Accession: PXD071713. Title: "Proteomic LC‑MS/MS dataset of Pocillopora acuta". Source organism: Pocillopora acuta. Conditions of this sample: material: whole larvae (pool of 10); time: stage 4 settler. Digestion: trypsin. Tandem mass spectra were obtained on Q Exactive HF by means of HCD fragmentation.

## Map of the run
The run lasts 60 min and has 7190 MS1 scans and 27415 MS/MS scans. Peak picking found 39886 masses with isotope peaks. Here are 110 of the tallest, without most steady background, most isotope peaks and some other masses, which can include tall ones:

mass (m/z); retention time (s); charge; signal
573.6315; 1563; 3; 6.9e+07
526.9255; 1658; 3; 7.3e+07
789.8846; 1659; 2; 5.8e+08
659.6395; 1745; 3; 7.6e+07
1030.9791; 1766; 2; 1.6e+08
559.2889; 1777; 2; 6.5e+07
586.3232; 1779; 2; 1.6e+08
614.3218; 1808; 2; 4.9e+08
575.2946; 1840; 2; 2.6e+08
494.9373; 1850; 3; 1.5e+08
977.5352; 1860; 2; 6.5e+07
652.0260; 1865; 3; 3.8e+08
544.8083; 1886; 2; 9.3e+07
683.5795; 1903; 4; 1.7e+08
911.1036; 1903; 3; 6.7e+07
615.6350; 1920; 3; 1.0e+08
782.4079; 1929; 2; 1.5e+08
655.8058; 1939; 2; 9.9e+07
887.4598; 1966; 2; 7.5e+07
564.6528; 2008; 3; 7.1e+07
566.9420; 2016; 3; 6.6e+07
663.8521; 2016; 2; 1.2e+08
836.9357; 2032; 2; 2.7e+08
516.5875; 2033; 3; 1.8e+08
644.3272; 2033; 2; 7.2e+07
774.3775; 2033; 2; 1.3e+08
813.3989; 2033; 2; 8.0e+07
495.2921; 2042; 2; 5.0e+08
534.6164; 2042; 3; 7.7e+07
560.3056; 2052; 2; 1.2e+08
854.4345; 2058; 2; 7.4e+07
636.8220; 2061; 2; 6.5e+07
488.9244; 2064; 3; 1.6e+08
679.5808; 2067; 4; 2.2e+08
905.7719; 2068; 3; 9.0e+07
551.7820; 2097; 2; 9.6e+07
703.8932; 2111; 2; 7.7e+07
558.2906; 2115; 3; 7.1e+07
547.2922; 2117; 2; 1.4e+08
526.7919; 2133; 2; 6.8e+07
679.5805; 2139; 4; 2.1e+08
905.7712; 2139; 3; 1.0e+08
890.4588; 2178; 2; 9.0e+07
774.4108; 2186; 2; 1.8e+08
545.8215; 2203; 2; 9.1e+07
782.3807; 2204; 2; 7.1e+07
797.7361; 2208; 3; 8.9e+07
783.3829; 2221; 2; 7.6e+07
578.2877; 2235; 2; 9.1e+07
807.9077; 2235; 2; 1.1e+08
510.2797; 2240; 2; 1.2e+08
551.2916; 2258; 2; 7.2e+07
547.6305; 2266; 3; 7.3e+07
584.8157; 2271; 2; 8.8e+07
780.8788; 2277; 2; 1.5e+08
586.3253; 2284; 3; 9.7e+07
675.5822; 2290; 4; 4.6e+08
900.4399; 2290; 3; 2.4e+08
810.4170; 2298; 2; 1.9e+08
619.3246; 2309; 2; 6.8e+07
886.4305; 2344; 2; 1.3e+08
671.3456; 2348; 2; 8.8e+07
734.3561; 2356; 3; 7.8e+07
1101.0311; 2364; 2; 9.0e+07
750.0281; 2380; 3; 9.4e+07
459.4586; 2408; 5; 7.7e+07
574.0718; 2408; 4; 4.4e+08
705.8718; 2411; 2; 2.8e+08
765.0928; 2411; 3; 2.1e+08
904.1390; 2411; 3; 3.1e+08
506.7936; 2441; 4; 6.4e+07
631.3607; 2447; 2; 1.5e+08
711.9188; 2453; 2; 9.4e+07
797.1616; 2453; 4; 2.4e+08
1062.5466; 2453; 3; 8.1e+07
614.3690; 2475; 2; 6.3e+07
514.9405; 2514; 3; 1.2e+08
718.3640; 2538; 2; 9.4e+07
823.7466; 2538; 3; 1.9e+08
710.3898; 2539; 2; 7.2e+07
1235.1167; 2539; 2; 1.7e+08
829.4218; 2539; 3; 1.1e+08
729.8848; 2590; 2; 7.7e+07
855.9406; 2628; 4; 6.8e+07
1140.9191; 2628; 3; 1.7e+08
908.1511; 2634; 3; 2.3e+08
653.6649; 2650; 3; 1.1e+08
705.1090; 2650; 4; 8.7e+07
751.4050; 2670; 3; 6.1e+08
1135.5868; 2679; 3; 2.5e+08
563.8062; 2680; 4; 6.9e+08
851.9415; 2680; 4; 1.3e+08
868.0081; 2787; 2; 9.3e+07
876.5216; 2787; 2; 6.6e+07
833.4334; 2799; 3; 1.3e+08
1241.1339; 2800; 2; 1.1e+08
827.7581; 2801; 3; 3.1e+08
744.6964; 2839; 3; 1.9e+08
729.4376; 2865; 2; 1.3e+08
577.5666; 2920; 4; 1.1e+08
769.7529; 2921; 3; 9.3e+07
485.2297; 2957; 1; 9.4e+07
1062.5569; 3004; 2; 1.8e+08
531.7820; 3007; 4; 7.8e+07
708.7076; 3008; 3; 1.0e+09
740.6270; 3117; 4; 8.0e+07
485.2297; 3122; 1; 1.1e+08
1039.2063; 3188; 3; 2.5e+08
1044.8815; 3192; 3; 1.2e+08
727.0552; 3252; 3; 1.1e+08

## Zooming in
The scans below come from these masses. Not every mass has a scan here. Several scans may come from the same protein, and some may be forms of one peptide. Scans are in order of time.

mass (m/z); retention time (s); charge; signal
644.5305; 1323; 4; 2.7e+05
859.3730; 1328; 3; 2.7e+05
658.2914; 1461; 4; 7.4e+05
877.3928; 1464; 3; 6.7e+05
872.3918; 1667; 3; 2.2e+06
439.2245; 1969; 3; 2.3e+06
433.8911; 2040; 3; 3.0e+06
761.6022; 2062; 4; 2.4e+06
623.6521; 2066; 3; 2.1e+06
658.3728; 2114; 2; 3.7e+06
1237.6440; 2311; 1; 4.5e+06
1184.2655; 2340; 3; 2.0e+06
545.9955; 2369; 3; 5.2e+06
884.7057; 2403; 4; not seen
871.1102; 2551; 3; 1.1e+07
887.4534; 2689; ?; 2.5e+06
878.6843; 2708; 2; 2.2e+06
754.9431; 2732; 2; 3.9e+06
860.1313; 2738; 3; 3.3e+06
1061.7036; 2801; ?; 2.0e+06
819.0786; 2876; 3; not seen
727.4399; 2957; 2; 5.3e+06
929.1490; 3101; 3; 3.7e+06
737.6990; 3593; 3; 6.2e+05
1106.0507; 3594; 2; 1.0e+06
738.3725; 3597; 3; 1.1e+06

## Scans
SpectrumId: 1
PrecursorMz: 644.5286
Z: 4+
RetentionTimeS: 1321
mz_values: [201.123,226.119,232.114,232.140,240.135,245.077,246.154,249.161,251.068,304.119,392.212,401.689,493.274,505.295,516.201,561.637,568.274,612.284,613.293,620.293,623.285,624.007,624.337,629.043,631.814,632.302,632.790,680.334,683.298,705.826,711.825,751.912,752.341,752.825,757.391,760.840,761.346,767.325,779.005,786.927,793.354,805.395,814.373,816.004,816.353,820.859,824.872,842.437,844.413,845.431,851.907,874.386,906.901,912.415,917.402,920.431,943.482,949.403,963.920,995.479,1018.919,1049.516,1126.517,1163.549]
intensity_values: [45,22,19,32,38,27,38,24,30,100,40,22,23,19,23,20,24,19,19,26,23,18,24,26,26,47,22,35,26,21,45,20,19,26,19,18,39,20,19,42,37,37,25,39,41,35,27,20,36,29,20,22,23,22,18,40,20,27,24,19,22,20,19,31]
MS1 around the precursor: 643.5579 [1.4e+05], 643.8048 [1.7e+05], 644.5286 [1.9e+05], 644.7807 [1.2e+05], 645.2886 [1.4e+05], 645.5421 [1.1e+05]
Assigned peaks: 392.21 y4 | 505.30 y5 | 805.40 y8 | 920.43 y9 | 1163.55 y11 | 631.81 y12^2 | 711.83 y13^2 | 793.35 y14^2 | 1018.92 y18^2 | 683.30 b6
Plausible peptides:
1) IQC[Carbamidomethyl]HGSFC[Carbamidomethyl]YC[Carbamidomethyl]VDKDGNEISGTK (highly likely, 90%)

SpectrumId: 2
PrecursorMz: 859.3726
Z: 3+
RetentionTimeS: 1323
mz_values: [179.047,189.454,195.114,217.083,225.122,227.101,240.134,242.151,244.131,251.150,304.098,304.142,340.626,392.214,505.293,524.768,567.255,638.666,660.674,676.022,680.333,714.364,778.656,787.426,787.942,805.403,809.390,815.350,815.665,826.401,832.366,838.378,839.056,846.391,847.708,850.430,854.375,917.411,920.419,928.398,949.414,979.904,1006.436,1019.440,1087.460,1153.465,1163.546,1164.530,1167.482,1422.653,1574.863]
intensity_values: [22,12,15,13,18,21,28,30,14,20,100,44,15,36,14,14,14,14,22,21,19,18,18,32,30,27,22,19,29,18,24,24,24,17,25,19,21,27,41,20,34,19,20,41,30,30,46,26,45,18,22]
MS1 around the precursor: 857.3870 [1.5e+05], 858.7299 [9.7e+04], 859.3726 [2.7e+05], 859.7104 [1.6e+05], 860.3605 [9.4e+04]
Assigned peaks: 392.21 y4 | 505.29 y5 | 805.40 y8 | 920.42 y9 | 524.77 y10^2 | 1163.55 y11 | 1422.65 y13 | 1087.46 y19^2 | 1167.48 y20^2 | 778.66 y20^3 | 242.15 b2 | 1153.47 b9 | 225.12 b2-NH3
Plausible peptides:
1) IQC[Carbamidomethyl]HGSFC[Carbamidomethyl]YC[Carbamidomethyl]VDKDGNEISGTK with an M+1 precursor (highly likely, 90%)

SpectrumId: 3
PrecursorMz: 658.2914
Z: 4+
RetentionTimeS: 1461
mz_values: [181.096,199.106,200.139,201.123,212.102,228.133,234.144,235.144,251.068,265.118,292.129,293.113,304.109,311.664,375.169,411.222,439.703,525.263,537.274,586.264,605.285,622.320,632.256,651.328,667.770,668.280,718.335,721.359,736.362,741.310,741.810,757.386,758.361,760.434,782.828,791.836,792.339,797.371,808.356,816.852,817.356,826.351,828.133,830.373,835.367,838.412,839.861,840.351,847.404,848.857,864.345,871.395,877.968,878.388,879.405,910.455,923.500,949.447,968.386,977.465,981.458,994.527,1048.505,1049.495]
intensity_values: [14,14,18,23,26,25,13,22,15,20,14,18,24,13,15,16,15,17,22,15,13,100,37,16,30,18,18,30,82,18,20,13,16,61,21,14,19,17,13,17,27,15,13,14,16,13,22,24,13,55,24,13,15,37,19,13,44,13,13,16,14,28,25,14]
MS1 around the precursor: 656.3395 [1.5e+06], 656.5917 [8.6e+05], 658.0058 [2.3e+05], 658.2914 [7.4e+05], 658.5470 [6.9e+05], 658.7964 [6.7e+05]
Assigned peaks: 411.22 y3 | 525.26 y4 | 622.32 y5 | 311.66 y5^2 | 736.36 y6 | 1048.51 y9 | 293.11 b2 | 968.39 b7 | 632.26 b10^2 | 667.77 b11^2 | 741.31 b12^2 | 791.84 b13^2 | 848.86 b14^2 | 605.29 y5-NH3 | 782.83 b13-H2O^2 | 839.86 b14-H2O^2 | 840.35 b14-NH3^2 | 265.12 a2 | 375.17 int. PNY | 741.81 b12^2 13C | 792.34 b13^2 13C
Plausible peptides:
1) YELHM[Oxidation]YDTGHAFTNPTNPNYTK (highly likely, 90%)

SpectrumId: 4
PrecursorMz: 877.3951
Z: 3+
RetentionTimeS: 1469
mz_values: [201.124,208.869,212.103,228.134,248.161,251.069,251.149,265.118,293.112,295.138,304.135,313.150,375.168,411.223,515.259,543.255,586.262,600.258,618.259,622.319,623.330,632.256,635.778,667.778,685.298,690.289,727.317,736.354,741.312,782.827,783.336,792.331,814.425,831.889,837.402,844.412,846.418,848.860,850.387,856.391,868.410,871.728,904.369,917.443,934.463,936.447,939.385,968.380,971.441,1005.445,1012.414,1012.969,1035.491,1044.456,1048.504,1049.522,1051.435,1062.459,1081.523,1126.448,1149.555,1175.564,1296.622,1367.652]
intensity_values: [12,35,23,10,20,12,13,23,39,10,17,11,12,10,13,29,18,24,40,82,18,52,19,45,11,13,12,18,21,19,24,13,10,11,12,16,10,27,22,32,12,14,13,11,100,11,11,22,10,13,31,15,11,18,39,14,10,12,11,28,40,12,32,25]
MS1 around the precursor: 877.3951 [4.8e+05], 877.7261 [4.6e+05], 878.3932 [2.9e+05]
The same neutral mass as scan 3, in a different charge state and at about the same time. Recurring here: that scan's b10^2, b11^2, b12^2, b14^2, y3, y5, y6 and y9.
Assigned peaks: 248.16 y2 | 411.22 y3 | 622.32 y5 | 736.35 y6 | 837.40 y7 | 934.46 y8 | 1048.50 y9 | 1149.56 y10 | 1296.62 y11 | 1367.65 y12 | 831.89 y15^2 | 1044.46 y18^2 | 293.11 b2 | 543.26 b4 | 690.29 b5 | 968.38 b7 | 1126.45 b9 | 632.26 b10^2 | 667.78 b11^2 | 741.31 b12^2 | 848.86 b14^2 | 917.44 y8-NH3 | 782.83 b13-H2O^2 | 939.39 b16-NH3^2 | 265.12 a2 | 515.26 a4 | 871.73 parent-NH3^3 | 212.10 int. NP | 251.15 int. LH | 295.14 int. TNP-H2O | 313.15 int. TNP | 375.17 int. PNY | 783.34 b13-H2O^2 13C
Plausible peptides:
1) YELHM[Oxidation]YDTGHAFTNPTNPNYTK (almost certain, 99%)

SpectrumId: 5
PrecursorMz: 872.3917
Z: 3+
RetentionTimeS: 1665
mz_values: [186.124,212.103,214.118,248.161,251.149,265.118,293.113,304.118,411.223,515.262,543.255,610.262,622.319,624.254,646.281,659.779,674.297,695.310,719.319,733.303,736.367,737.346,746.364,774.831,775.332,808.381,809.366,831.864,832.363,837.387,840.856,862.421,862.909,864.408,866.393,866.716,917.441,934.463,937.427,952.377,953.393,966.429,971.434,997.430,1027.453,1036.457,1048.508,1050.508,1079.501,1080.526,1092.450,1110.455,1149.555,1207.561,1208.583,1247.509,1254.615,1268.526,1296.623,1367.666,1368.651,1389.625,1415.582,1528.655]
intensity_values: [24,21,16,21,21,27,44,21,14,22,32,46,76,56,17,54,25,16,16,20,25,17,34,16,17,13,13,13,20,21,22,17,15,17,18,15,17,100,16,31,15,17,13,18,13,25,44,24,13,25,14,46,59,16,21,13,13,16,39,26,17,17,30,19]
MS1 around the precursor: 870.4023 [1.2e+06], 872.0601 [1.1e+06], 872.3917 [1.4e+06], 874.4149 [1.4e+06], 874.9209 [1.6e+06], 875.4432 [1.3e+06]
Assigned peaks: 248.16 y2 | 411.22 y3 | 622.32 y5 | 736.37 y6 | 934.46 y8 | 1048.51 y9 | 1149.56 y10 | 1296.62 y11 | 1367.67 y12 | 1036.46 y18^2 | 293.11 b2 | 543.26 b4 | 674.30 b5 | 952.38 b7 | 1110.46 b9 | 1247.51 b10 | 624.25 b10^2 | 659.78 b11^2 | 733.30 b12^2 | 840.86 b14^2 | 917.44 y8-NH3 | 1027.45 y18-H2O^2 | 1092.45 b9-H2O | 774.83 b13-H2O^2 | 831.86 b14-H2O^2 | 265.12 a2 | 515.26 a4 | 866.39 parent-NH3^3 | 212.10 int. NP | 251.15 int. LH | 775.33 b13-H2O^2 13C | 832.36 b14-H2O^2 13C
Plausible peptides:
1) YELHMYDTGHAFTNPTNPNYTK with an M+1 precursor (almost certain, 99%)

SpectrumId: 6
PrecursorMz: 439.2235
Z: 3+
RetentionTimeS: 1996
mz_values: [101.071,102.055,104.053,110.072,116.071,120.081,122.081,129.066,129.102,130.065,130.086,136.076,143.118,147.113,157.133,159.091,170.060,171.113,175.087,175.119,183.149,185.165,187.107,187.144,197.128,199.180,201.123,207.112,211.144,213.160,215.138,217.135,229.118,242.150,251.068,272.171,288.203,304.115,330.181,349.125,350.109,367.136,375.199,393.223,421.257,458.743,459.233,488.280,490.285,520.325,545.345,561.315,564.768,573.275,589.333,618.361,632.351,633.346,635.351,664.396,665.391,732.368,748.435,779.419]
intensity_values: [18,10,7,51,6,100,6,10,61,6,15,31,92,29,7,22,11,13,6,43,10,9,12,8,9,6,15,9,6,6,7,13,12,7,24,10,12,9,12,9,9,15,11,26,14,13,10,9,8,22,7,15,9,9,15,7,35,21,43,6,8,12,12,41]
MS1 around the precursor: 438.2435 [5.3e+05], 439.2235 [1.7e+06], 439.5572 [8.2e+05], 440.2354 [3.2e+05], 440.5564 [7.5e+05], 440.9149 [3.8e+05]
Assigned peaks: 175.12 y1 | 288.20 y2 | 561.32 y4 | 632.35 y5 | 779.42 y6 | 458.74 y7^2 | 573.28 y9^2 | 171.11 b2 | 564.77 y9-NH3^2 | 143.12 a2 | 201.12 int. ID-CO | 229.12 int. ID | 367.14 int. DNH | 110.07 immonium H | 120.08 immonium F | 159.09 immonium W
Plausible peptides:
1) GIDNHFAAW[Oxidation]LR (more likely than not, 75%)
2) something else (less likely, 25%)

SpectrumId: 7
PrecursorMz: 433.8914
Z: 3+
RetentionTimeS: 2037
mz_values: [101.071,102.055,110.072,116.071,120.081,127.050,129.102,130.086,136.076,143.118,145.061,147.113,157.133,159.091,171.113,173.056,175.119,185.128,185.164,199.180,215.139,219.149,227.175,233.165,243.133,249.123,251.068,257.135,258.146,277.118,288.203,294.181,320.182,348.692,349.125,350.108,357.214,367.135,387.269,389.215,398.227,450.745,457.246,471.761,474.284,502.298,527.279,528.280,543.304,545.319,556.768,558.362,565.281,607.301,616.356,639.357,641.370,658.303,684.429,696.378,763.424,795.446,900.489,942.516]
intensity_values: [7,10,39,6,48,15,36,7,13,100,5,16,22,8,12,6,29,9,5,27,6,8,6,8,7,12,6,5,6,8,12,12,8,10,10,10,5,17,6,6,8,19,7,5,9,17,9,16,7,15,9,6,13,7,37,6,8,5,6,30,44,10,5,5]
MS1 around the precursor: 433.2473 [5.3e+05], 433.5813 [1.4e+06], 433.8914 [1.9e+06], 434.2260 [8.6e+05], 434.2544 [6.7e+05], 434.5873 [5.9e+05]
Assigned peaks: 175.12 y1 | 288.20 y2 | 474.28 y3 | 545.32 y4 | 616.36 y5 | 763.42 y6 | 900.49 y7 | 450.75 y7^2 | 565.28 y9^2 | 171.11 b2 | 556.77 y9-NH3^2 | 143.12 a2 | 258.15 a3 | 367.14 int. DNH | 110.07 immonium H | 120.08 immonium F | 159.09 immonium W
Plausible peptides:
1) GIDNHFAAWLR (almost certain, 99%)
Probable co-eluting peptide: LLEFVGHDVLR, 3+, precursor 433.25. Ions: 227.18 b2 | 387.27 y3 | 502.30 y4 | 639.36 y5 | 696.38 y6 | 795.45 y7 | 942.52 y8

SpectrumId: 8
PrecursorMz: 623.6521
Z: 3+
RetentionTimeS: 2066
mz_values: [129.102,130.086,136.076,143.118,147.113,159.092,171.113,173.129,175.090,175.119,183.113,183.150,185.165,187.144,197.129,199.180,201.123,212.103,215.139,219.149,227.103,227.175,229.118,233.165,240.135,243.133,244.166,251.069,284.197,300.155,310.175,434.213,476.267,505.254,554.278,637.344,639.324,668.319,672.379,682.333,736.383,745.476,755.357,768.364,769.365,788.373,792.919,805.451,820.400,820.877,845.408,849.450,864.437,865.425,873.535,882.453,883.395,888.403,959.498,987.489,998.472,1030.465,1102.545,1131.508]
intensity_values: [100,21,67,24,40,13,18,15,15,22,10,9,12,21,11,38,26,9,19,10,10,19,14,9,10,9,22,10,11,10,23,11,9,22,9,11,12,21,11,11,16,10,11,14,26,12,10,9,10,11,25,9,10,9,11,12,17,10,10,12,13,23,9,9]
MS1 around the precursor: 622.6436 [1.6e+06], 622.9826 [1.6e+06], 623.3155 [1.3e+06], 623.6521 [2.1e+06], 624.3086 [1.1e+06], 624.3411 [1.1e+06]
Assigned peaks: 175.12 y1 | 434.21 y4 | 505.25 y5 | 668.32 y6 | 769.37 y7 | 882.45 y8 | 888.40 b8 | 987.49 b9 | 864.44 y8-H2O | 865.43 y8-NH3 | 175.09 a2 | 300.16 int. LAD | 136.08 immonium Y
Plausible peptides:
1) AMELADKEVLTYAAGMR (highly likely, 90%)

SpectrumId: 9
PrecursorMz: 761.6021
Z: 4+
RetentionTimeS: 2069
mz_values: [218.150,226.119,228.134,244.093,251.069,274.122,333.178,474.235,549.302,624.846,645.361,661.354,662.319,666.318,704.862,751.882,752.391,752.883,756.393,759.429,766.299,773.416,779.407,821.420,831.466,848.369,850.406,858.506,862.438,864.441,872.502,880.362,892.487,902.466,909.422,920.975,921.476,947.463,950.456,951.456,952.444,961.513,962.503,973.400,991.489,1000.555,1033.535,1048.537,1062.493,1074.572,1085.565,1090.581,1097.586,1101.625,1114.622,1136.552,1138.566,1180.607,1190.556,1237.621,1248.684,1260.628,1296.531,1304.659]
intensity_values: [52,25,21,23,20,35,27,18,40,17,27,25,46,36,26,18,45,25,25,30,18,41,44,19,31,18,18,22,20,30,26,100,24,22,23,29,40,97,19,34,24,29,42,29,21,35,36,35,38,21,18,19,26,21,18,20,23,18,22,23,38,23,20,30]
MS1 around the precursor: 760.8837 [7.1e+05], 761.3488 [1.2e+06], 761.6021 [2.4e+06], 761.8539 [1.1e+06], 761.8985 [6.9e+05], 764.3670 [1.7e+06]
Assigned peaks: 218.15 y2 | 645.36 y7 | 773.42 y8 | 1000.56 y11 | 1097.59 y12 | 549.30 y12^2 | 756.39 y15^2 | 766.30 b14^2 | 880.36 b16^2 | 973.40 b17^2 | 226.12 int. PGA | 228.13 int. GAV
Plausible peptides:
1) VATDHETAGHYM[Oxidation]SDLDWPGAVQDIAGAAK with an M+1 precursor (highly likely, 85%)
2) something else (less likely, 15%)

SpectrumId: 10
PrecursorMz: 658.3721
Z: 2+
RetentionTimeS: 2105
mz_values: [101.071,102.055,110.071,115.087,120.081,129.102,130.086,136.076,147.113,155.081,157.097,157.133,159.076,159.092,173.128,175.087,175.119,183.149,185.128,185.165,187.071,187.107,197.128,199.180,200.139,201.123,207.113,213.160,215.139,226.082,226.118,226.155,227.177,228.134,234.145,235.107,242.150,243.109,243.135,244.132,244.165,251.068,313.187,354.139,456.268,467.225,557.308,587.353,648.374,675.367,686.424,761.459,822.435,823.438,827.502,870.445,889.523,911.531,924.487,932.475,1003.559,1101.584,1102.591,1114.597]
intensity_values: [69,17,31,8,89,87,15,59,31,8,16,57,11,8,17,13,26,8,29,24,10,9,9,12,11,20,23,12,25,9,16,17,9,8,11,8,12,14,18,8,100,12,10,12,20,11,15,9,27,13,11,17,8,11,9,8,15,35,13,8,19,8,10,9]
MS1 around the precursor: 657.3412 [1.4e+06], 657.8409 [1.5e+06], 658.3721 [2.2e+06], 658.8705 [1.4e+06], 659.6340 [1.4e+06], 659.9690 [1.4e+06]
Assigned peaks: 147.11 y1 | 244.17 y2 | 648.37 y6 | 761.46 y7 | 889.52 y9 | 1003.56 y10 | 185.13 b2 | 313.19 b3 | 129.10 y1-H2O | 130.09 y1-NH3 | 226.16 y2-H2O | 1114.60 y11-NH3 | 557.31 y11-H2O^2 | 467.23 b5-NH3 | 157.13 a2 | 242.15 int. GAL | 243.11 int. NGA | 101.07 immonium Q | 120.08 immonium F
Plausible peptides:
1) ALQNGALGSFIPK (almost certain, 99%)

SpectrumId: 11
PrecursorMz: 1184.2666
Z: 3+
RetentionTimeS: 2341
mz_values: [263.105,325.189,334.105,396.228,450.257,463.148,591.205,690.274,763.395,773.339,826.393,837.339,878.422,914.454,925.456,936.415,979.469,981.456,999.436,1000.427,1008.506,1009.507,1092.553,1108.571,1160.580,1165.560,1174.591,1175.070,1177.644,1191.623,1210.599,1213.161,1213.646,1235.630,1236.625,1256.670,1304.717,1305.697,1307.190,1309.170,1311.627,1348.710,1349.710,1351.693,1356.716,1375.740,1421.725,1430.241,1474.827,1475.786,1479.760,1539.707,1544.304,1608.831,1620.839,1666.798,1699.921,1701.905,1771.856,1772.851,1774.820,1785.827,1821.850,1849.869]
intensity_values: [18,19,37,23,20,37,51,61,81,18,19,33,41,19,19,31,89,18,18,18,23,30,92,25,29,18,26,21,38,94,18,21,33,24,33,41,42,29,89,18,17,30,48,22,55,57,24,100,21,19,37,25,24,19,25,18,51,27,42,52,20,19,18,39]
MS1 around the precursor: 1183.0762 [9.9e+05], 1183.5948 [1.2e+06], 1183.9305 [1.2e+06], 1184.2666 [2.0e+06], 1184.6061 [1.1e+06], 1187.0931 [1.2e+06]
Assigned peaks: 450.26 y4 | 763.40 y7 | 878.42 y8 | 979.47 y9 | 1092.55 y10 | 1191.62 y11 | 1304.72 y12 | 1375.74 y13 | 1474.83 y14 | 1699.92 y16 | 1177.64 y22^2 | 1213.16 y23^2 | 1256.67 y24^2 | 1307.19 y25^2 | 1356.72 y26^2 | 1430.24 y27^2 | 1479.76 y28^2 | 334.11 b3 | 463.15 b4 | 591.21 b5 | 690.27 b6 | 837.34 b7 | 936.42 b8 | 1539.71 b14 | 1849.87 b17 | 1174.59 y11-NH3 | 1421.73 y27-NH3^2 | 325.19 int. VPQ | 396.23 int. PQVA
Plausible peptides:
1) M[Oxidation]ADEQVFVTSAGMRPNVPQVAIVITDGQQTTTK with an M+2 precursor (almost certain, 99%)

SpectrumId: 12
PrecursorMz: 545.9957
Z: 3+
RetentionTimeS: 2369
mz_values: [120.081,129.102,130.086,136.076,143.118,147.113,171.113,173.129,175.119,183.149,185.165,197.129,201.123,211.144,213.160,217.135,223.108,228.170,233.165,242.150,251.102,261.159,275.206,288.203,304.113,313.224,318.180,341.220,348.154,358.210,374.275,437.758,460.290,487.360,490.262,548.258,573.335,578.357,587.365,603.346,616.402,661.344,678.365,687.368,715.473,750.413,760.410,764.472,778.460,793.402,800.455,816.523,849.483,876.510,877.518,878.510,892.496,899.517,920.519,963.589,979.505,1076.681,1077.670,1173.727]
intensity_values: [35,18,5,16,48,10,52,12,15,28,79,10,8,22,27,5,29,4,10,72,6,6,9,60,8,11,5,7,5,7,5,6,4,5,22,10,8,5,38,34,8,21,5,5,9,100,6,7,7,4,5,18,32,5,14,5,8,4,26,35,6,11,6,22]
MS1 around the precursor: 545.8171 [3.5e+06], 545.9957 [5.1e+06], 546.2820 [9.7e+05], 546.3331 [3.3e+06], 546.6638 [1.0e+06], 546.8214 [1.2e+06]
Assigned peaks: 147.11 y1 | 275.21 y2 | 374.28 y3 | 487.36 y4 | 616.40 y5 | 715.47 y6 | 816.52 y7 | 963.59 y8 | 1076.68 y9 | 1173.73 y10 | 587.37 y10^2 | 213.16 b2 | 129.10 y1-H2O | 130.09 y1-NH3 | 578.36 y10-H2O^2 | 185.17 a2 | 348.15 int. SYP | 358.21 int. PLF | 687.37 int. PLFTVE | 120.08 immonium F | 136.08 immonium Y
Plausible peptides:
1) IVSYPLFTVEIVKK (almost certain, 99%)
Probable co-eluting peptide: GLAVFISDIR, 2+, precursor 545.82. Ions: 171.11 b2 | 175.12 y1 | 242.15 b3 | 288.20 y2 | 341.22 b4 | 490.26 y4 | 603.35 y5 | 750.41 y6 | 849.48 y7 | 920.52 y8

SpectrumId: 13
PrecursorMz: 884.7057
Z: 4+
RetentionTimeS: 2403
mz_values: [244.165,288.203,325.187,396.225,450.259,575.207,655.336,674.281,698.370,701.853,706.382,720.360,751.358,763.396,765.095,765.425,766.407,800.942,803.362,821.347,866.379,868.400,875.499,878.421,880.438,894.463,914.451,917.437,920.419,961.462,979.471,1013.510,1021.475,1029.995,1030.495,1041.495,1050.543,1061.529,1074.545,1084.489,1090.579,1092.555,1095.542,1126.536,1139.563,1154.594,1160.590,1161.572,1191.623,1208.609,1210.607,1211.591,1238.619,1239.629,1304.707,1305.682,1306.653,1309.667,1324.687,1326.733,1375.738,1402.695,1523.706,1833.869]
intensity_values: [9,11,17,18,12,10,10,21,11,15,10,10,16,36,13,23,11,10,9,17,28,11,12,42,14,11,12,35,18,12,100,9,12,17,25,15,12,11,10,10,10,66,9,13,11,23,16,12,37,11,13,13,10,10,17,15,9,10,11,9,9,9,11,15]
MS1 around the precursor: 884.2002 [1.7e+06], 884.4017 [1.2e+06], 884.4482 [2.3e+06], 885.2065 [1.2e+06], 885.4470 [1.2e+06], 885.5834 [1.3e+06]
Assigned peaks: 450.26 y4 | 706.38 y6 | 763.40 y7 | 878.42 y8 | 979.47 y9 | 1092.56 y10 | 1191.62 y11 | 1304.71 y12 | 1375.74 y13 | 766.41 y21^3 | 575.21 b5 | 674.28 b6 | 821.35 b7 | 920.42 b8 | 1021.48 b9 | 1523.71 b14 | 1833.87 b17 | 917.44 b17^2 | 1030.00 b19^2 | 961.46 y9-H2O | 1074.55 y10-H2O | 325.19 int. VPQ | 396.23 int. PQVA | 1030.50 b19^2 13C
Plausible peptides:
1) MADEQVFVTSAGMRPNVPQVAIVITDGQQTTTK with an M+3 precursor (almost certain, 98%)

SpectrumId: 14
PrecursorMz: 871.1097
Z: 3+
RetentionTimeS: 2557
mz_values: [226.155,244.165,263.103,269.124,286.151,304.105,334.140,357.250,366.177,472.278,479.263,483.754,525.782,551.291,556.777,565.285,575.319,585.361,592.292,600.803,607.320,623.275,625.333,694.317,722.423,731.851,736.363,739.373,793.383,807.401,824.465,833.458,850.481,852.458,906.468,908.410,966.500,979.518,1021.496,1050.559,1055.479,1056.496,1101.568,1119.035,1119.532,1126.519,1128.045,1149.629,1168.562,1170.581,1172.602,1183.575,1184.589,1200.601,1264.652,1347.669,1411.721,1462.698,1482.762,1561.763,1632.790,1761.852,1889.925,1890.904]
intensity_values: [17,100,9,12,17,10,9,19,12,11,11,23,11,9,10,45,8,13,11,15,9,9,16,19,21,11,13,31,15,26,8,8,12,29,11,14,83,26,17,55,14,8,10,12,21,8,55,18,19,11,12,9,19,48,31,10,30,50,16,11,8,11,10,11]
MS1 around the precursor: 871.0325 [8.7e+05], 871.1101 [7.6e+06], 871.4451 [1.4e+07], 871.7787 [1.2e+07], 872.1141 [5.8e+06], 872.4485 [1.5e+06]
Assigned peaks: no assignments
Plausible peptides: no peptide assigned

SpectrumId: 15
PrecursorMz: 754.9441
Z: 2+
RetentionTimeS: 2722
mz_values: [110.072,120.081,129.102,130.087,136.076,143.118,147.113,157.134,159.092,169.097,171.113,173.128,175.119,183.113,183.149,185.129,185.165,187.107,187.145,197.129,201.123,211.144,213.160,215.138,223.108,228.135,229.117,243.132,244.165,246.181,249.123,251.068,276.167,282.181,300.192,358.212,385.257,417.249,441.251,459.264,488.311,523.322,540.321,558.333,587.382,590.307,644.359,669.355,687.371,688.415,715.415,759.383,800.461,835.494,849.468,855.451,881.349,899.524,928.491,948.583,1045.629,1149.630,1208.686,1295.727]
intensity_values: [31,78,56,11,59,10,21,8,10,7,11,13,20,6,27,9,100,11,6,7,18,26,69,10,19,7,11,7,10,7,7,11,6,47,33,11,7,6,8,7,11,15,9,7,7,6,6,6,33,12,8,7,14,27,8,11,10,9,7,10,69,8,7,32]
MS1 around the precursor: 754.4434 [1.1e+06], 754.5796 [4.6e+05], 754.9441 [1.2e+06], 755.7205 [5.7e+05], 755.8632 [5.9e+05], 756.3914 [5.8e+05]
Assigned peaks: 147.11 y1 | 246.18 y2 | 488.31 y4 | 587.38 y5 | 688.42 y6 | 835.49 y7 | 948.58 y8 | 1045.63 y9 | 523.32 y9^2 | 1208.69 y10 | 1295.73 y11 | 213.16 b2 | 300.19 b3 | 1149.63 b10 | 129.10 y1-H2O | 130.09 y1-NH3 | 282.18 b3-H2O | 185.17 a2 | 169.10 int. VS-H2O | 173.13 int. TV-CO | 183.11 int. TV-H2O | 183.15 int. PL-CO | 187.11 int. VS | 201.12 int. TV | 211.14 int. PL | 215.14 int. EI-CO | 229.12 int. VE | 243.13 int. EI | 249.12 int. FT | 358.21 int. PLF | 459.26 int. PLFT | 558.33 int. PLFTV | 687.37 int. PLFTVE | 120.08 immonium F | 136.08 immonium Y
Plausible peptides:
1) IVSYPLFTVEIVK with an M+1 precursor (almost certain, 99%)

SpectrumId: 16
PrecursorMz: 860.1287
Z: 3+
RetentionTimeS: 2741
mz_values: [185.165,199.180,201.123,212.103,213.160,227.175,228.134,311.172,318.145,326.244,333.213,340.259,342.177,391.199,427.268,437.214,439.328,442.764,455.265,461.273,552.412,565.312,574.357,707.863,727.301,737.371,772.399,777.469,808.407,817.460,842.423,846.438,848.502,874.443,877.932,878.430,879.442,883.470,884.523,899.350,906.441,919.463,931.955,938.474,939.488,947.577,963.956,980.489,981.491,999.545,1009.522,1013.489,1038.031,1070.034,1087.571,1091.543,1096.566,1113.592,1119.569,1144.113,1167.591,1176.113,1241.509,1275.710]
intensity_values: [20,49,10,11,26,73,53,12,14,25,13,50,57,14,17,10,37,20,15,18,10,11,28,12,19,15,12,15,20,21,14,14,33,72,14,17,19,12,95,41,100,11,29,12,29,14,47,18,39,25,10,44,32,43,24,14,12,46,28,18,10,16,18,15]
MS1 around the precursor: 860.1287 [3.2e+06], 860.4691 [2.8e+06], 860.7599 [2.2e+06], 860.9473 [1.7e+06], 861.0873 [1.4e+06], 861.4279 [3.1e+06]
Assigned peaks: 883.47 y7 | 707.86 y11^2 | 877.93 y14^2 | 906.44 y15^2 | 963.96 y16^2 | 1013.49 y17^2 | 1070.03 y18^2 | 1119.57 y19^2 | 1176.11 y20^2 | 227.18 b2 | 340.26 b3 | 439.33 b4 | 552.41 b5 | 874.44 y15-CH4SO^2 | 931.96 y16-CH4SO^2 | 981.49 y17-CH4SO^2 | 1038.03 y18-CH4SO^2 | 1087.57 y19-CH4SO^2 | 1144.11 y20-CH4SO^2 | 1167.59 y20-NH3^2 | 199.18 a2 | 326.24 int. IIV | 878.43 y14^2 13C
Plausible peptides:
1) LIIVLVDGPQDRDM[Oxidation]ISYTPLFR with an M+1 precursor (highly likely, 90%)

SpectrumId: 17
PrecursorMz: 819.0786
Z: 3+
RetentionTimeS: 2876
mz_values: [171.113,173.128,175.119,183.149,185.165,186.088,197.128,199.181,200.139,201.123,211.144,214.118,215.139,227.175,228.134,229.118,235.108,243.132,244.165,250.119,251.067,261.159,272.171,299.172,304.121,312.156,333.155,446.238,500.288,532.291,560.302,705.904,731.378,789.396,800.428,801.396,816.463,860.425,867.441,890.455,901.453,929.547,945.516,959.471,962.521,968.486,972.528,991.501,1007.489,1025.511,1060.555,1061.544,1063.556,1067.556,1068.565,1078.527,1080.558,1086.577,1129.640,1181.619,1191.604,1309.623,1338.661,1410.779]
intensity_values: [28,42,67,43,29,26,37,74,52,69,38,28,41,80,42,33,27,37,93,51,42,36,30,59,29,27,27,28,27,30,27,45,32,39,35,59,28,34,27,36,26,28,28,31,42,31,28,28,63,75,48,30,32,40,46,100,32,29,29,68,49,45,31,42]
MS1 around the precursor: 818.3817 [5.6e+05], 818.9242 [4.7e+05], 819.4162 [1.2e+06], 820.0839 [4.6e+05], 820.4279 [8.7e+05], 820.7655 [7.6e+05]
Assigned peaks: 175.12 y1 | 560.30 y4 | 789.40 y6 | 890.46 y7 | 991.50 y8 | 1078.53 y9 | 1309.62 y12 | 1080.56 y20-H2O^2 | 250.12 a2
Plausible peptides:
1) NYPVDIAFLIGSSSTTTQAQWR (highly likely, 90%)

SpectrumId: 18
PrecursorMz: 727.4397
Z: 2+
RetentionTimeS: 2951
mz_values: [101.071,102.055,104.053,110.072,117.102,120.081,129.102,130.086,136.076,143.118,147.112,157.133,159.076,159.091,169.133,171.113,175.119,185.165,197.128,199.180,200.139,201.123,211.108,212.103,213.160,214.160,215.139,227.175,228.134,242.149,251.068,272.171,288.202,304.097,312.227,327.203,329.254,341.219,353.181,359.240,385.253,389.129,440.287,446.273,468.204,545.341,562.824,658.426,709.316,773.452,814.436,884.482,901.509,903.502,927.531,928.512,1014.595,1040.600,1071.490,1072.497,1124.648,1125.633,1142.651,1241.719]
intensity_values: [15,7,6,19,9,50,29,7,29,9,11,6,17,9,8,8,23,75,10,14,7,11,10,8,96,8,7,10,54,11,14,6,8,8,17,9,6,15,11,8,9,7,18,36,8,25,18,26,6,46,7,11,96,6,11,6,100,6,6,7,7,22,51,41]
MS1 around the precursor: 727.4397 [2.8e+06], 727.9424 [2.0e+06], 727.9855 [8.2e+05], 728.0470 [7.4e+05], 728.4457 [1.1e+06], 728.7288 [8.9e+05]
Assigned peaks: 175.12 y1 | 288.20 y2 | 359.24 y3 | 446.27 y4 | 545.34 y5 | 658.43 y6 | 773.45 y7 | 901.51 y8 | 1014.60 y9 | 1142.65 y10 | 1241.72 y11 | 213.16 b2 | 312.23 b3 | 440.29 b4 | 884.48 y8-NH3 | 1124.65 y10-H2O | 1125.63 y10-NH3 | 562.82 y10-H2O^2 | 185.17 a2 | 159.08 int. SA | 200.14 int. VQ-CO | 228.13 int. VQ | 242.15 int. QL | 327.20 int. VVQ | 341.22 int. VQL | 101.07 immonium Q
Plausible peptides:
1) LVVQLQDLVSALR (almost certain, 99%)

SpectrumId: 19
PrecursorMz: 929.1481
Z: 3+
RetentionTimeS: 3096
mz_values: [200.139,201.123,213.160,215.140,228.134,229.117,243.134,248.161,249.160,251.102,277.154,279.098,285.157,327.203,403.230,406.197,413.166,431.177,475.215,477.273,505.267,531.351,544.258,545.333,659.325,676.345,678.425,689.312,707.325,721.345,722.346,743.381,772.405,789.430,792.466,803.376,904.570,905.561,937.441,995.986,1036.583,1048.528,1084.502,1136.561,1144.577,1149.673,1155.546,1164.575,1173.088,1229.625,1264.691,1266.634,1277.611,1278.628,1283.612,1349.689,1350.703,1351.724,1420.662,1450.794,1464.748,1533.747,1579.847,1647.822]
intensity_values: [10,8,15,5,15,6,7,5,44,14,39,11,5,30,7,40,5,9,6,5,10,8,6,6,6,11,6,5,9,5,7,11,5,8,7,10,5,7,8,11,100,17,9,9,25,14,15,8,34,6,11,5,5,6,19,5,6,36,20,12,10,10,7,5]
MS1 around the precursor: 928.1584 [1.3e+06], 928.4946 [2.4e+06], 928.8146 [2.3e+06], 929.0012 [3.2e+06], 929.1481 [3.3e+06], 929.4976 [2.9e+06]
Assigned peaks: 403.23 y3 | 722.35 y6 | 937.44 y8 | 1084.50 y9 | 1155.55 y10 | 1283.61 y11 | 1420.66 y12 | 1533.75 y13 | 995.99 y17^2 | 1144.58 y20^2 | 1173.09 y21^2 | 1229.63 y22^2 | 213.16 b2 | 327.20 b3 | 1164.58 y21-NH3^2 | 285.16 int. NLG
Plausible peptides:
1) VLNLGPTVTNELLHQAFSQFGDVER with an M+1 precursor (almost certain, 99%)

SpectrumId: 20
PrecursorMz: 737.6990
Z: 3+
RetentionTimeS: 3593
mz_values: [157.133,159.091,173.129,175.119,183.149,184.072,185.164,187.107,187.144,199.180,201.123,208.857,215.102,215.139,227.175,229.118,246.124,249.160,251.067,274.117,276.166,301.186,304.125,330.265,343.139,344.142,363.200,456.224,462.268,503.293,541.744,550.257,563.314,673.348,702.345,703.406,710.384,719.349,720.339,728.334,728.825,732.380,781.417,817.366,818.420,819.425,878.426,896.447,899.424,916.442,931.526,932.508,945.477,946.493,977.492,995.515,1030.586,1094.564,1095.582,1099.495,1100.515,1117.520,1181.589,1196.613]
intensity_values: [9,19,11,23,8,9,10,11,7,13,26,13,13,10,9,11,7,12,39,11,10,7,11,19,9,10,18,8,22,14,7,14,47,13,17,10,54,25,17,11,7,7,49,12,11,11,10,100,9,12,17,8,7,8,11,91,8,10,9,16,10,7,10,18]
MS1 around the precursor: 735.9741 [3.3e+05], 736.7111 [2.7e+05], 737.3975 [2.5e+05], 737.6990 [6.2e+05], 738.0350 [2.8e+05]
Assigned peaks: 175.12 y1 | 276.17 y2 | 363.20 y3 | 462.27 y4 | 563.31 y5 | 710.38 y6 | 781.42 y7 | 896.45 y8 | 995.52 y9 | 1094.56 y10 | 274.12 b2 | 702.35 b6 | 817.37 b7 | 916.44 b8 | 1117.52 b10 | 878.43 y8-H2O | 977.49 y9-H2O | 343.14 b3-H2O | 456.22 b4-H2O | 1099.50 b10-H2O | 246.12 a2 | 173.13 int. SI-CO | 187.11 int. SV | 199.18 int. IL-CO | 201.12 int. SI | 215.10 int. DV | 227.18 int. IL | 229.12 int. LD | 344.14 int. LDD | 159.09 immonium W
Plausible peptides:
1) WSSILDDVNSVVDAFTVSTR (almost certain, 99%)

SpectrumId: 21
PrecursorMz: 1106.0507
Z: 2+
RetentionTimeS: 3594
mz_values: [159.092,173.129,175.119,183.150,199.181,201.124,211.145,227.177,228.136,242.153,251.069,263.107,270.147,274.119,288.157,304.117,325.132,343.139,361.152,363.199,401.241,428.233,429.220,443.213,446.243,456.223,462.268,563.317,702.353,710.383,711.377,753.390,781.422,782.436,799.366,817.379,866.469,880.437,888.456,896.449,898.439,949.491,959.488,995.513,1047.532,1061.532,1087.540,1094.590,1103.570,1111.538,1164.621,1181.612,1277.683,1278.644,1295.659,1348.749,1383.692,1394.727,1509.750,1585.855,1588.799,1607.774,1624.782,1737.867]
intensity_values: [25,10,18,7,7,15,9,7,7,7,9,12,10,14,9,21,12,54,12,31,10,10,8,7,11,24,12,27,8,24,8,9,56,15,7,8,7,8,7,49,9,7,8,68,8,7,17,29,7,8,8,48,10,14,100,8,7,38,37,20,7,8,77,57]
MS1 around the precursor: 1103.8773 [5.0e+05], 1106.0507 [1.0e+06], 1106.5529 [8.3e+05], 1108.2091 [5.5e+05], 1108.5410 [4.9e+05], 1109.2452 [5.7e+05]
Same neutral mass as scan 20, at another charge and at about the same time. Shared peaks include scan 20's y1, y3, y4, y5, y6, y7, y8 and y9.
Assigned peaks: 175.12 y1 | 363.20 y3 | 462.27 y4 | 563.32 y5 | 710.38 y6 | 781.42 y7 | 896.45 y8 | 995.51 y9 | 1094.59 y10 | 1181.61 y11 | 1295.66 y12 | 1394.73 y13 | 1509.75 y14 | 1624.78 y15 | 1737.87 y16 | 274.12 b2 | 361.15 b3 | 702.35 b6 | 817.38 b7 | 1278.64 y12-NH3 | 343.14 b3-H2O | 456.22 b4-H2O | 799.37 b7-H2O | 898.44 b8-H2O | 173.13 int. SI-CO | 199.18 int. IL-CO | 201.12 int. SI | 227.18 int. IL | 270.15 int. SSI-H2O | 288.16 int. SSI | 401.24 int. SSIL | 443.21 int. LDDV | 159.09 immonium W
Plausible peptides:
1) WSSILDDVNSVVDAFTVSTR (almost certain, 99%)

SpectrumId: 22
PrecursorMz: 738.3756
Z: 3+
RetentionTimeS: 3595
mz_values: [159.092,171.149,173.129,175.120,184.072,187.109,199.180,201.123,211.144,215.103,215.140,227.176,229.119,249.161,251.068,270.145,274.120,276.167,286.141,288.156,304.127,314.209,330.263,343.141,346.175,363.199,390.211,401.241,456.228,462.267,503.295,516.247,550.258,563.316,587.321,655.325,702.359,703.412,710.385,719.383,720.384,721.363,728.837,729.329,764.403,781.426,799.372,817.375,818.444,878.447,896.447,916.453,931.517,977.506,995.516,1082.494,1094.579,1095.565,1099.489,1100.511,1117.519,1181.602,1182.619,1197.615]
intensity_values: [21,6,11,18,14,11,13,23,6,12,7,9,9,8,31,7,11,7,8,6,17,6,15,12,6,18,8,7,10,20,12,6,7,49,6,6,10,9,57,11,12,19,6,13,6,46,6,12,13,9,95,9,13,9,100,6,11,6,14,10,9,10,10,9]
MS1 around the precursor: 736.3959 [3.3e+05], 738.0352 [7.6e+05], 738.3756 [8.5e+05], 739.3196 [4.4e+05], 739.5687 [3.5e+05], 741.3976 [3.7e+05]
Assigned peaks: 175.12 y1 | 276.17 y2 | 363.20 y3 | 462.27 y4 | 563.32 y5 | 710.39 y6 | 781.43 y7 | 896.45 y8 | 995.52 y9 | 1094.58 y10 | 1181.60 y11 | 274.12 b2 | 587.32 b5 | 702.36 b6 | 817.38 b7 | 916.45 b8 | 1117.52 b10 | 346.18 y3-NH3 | 764.40 y7-NH3 | 878.45 y8-H2O | 977.51 y9-H2O | 343.14 b3-H2O | 456.23 b4-H2O | 799.37 b7-H2O | 173.13 int. SI-CO | 187.11 int. SV | 199.18 int. IL-CO | 201.12 int. SI | 215.10 int. DV | 227.18 int. IL | 229.12 int. LD | 270.15 int. SSI-H2O | 286.14 int. VDA | 288.16 int. SSI | 314.21 int. SIL | 401.24 int. SSIL | 159.09 immonium W
Plausible peptides:
1) WSSILDDVNSVVDAFTVSTR with an M+2 precursor (almost certain, 99%)

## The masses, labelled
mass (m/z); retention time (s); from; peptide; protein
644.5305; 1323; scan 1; IQC[Carbamidomethyl]HGSFC[Carbamidomethyl]YC[Carbamidomethyl]VDKDGNEISGTK; Uncharacterized protein (A0A3M6URF6)
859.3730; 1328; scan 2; IQC[Carbamidomethyl]HGSFC[Carbamidomethyl]YC[Carbamidomethyl]VDKDGNEISGTK with an M+1 precursor; Uncharacterized protein (A0A3M6URF6)
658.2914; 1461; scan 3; YELHM[Oxidation]YDTGHAFTNPTNPNYTK; Dienelactone hydrolase domain-containing protein (A0A3M6U0Y0)
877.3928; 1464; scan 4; YELHM[Oxidation]YDTGHAFTNPTNPNYTK; Dienelactone hydrolase domain-containing protein (A0A3M6U0Y0)
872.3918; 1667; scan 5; YELHMYDTGHAFTNPTNPNYTK with an M+1 precursor; Dienelactone hydrolase domain-containing protein (A0A3M6U0Y0)
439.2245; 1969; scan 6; GIDNHFAAW[Oxidation]LR (uncertain); Complement component 1 Q subcomponent-binding protein, mitochondrial (A0A3M6UE96), if the peptide is right
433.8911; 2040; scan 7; GIDNHFAAWLR; Complement component 1 Q subcomponent-binding protein, mitochondrial (A0A3M6UE96)
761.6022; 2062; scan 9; VATDHETAGHYM[Oxidation]SDLDWPGAVQDIAGAAK with an M+1 precursor; Dienelactone hydrolase domain-containing protein (A0A3M6U0Y0)
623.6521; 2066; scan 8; AMELADKEVLTYAAGMR; Uncharacterized protein (A0A3M6URF6)
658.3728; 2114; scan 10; ALQNGALGSFIPK; Uncharacterized protein (A0A3M6URF6)
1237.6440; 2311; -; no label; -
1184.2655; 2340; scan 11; M[Oxidation]ADEQVFVTSAGMRPNVPQVAIVITDGQQTTTK with an M+2 precursor; Uncharacterized protein (A0A3M6URF6)
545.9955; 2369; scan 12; IVSYPLFTVEIVKK; Complement component 1 Q subcomponent-binding protein, mitochondrial (A0A3M6UE96)
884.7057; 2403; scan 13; MADEQVFVTSAGMRPNVPQVAIVITDGQQTTTK with an M+3 precursor; Uncharacterized protein (A0A3M6URF6)
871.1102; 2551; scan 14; no label; -
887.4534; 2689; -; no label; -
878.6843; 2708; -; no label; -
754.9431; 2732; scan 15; IVSYPLFTVEIVK with an M+1 precursor; Complement component 1 Q subcomponent-binding protein, mitochondrial (A0A3M6UE96)
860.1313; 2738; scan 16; LIIVLVDGPQDRDM[Oxidation]ISYTPLFR with an M+1 precursor; Uncharacterized protein (A0A3M6URF6)
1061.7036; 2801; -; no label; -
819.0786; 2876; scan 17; NYPVDIAFLIGSSSTTTQAQWR; Uncharacterized protein (A0A3M6URF6)
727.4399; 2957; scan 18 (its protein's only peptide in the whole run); LVVQLQDLVSALR; CARMIL C-terminal domain-containing protein (A0A3M6TYR5) (rests on one peptide)
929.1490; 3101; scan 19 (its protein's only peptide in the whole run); VLNLGPTVTNELLHQAFSQFGDVER with an M+1 precursor; RRM domain-containing protein (A0A3M6U4Y9) (rests on one peptide)
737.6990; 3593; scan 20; WSSILDDVNSVVDAFTVSTR; Uncharacterized protein (A0A3M6URF6)
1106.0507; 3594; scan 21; WSSILDDVNSVVDAFTVSTR; Uncharacterized protein (A0A3M6URF6)
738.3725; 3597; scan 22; WSSILDDVNSVVDAFTVSTR with an M+2 precursor; Uncharacterized protein (A0A3M6URF6)

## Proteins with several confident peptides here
- Scans 1, 2, 8, 10, 11, 13, 16, 17, 20, 21 and 22: 7 peptides of Uncharacterized protein (pdam_00011689, A0A3M6URF6, Pocillopora damicornis). These scans cover residues 6014-6026, 6036-6057, 6362-6381, 6541-6562, 7049-7070, 7834-7850 and 8588-8620 of its 9240 residues.
- Scans 3, 4, 5 and 9: 2 peptides of Dienelactone hydrolase domain-containing protein (pdam_00021926, A0A3M6U0Y0, Pocillopora damicornis). These scans cover residues 71-99 and 189-210 of its 229 residues.
- Scans 7, 12 and 15: 3 peptides of Complement component 1 Q subcomponent-binding protein, mitochondrial (pdam_00003686, A0A3M6UE96, Pocillopora damicornis). These scans cover residues 239-252 and 322-332 of its 357 residues. Scan 6 may belong here too.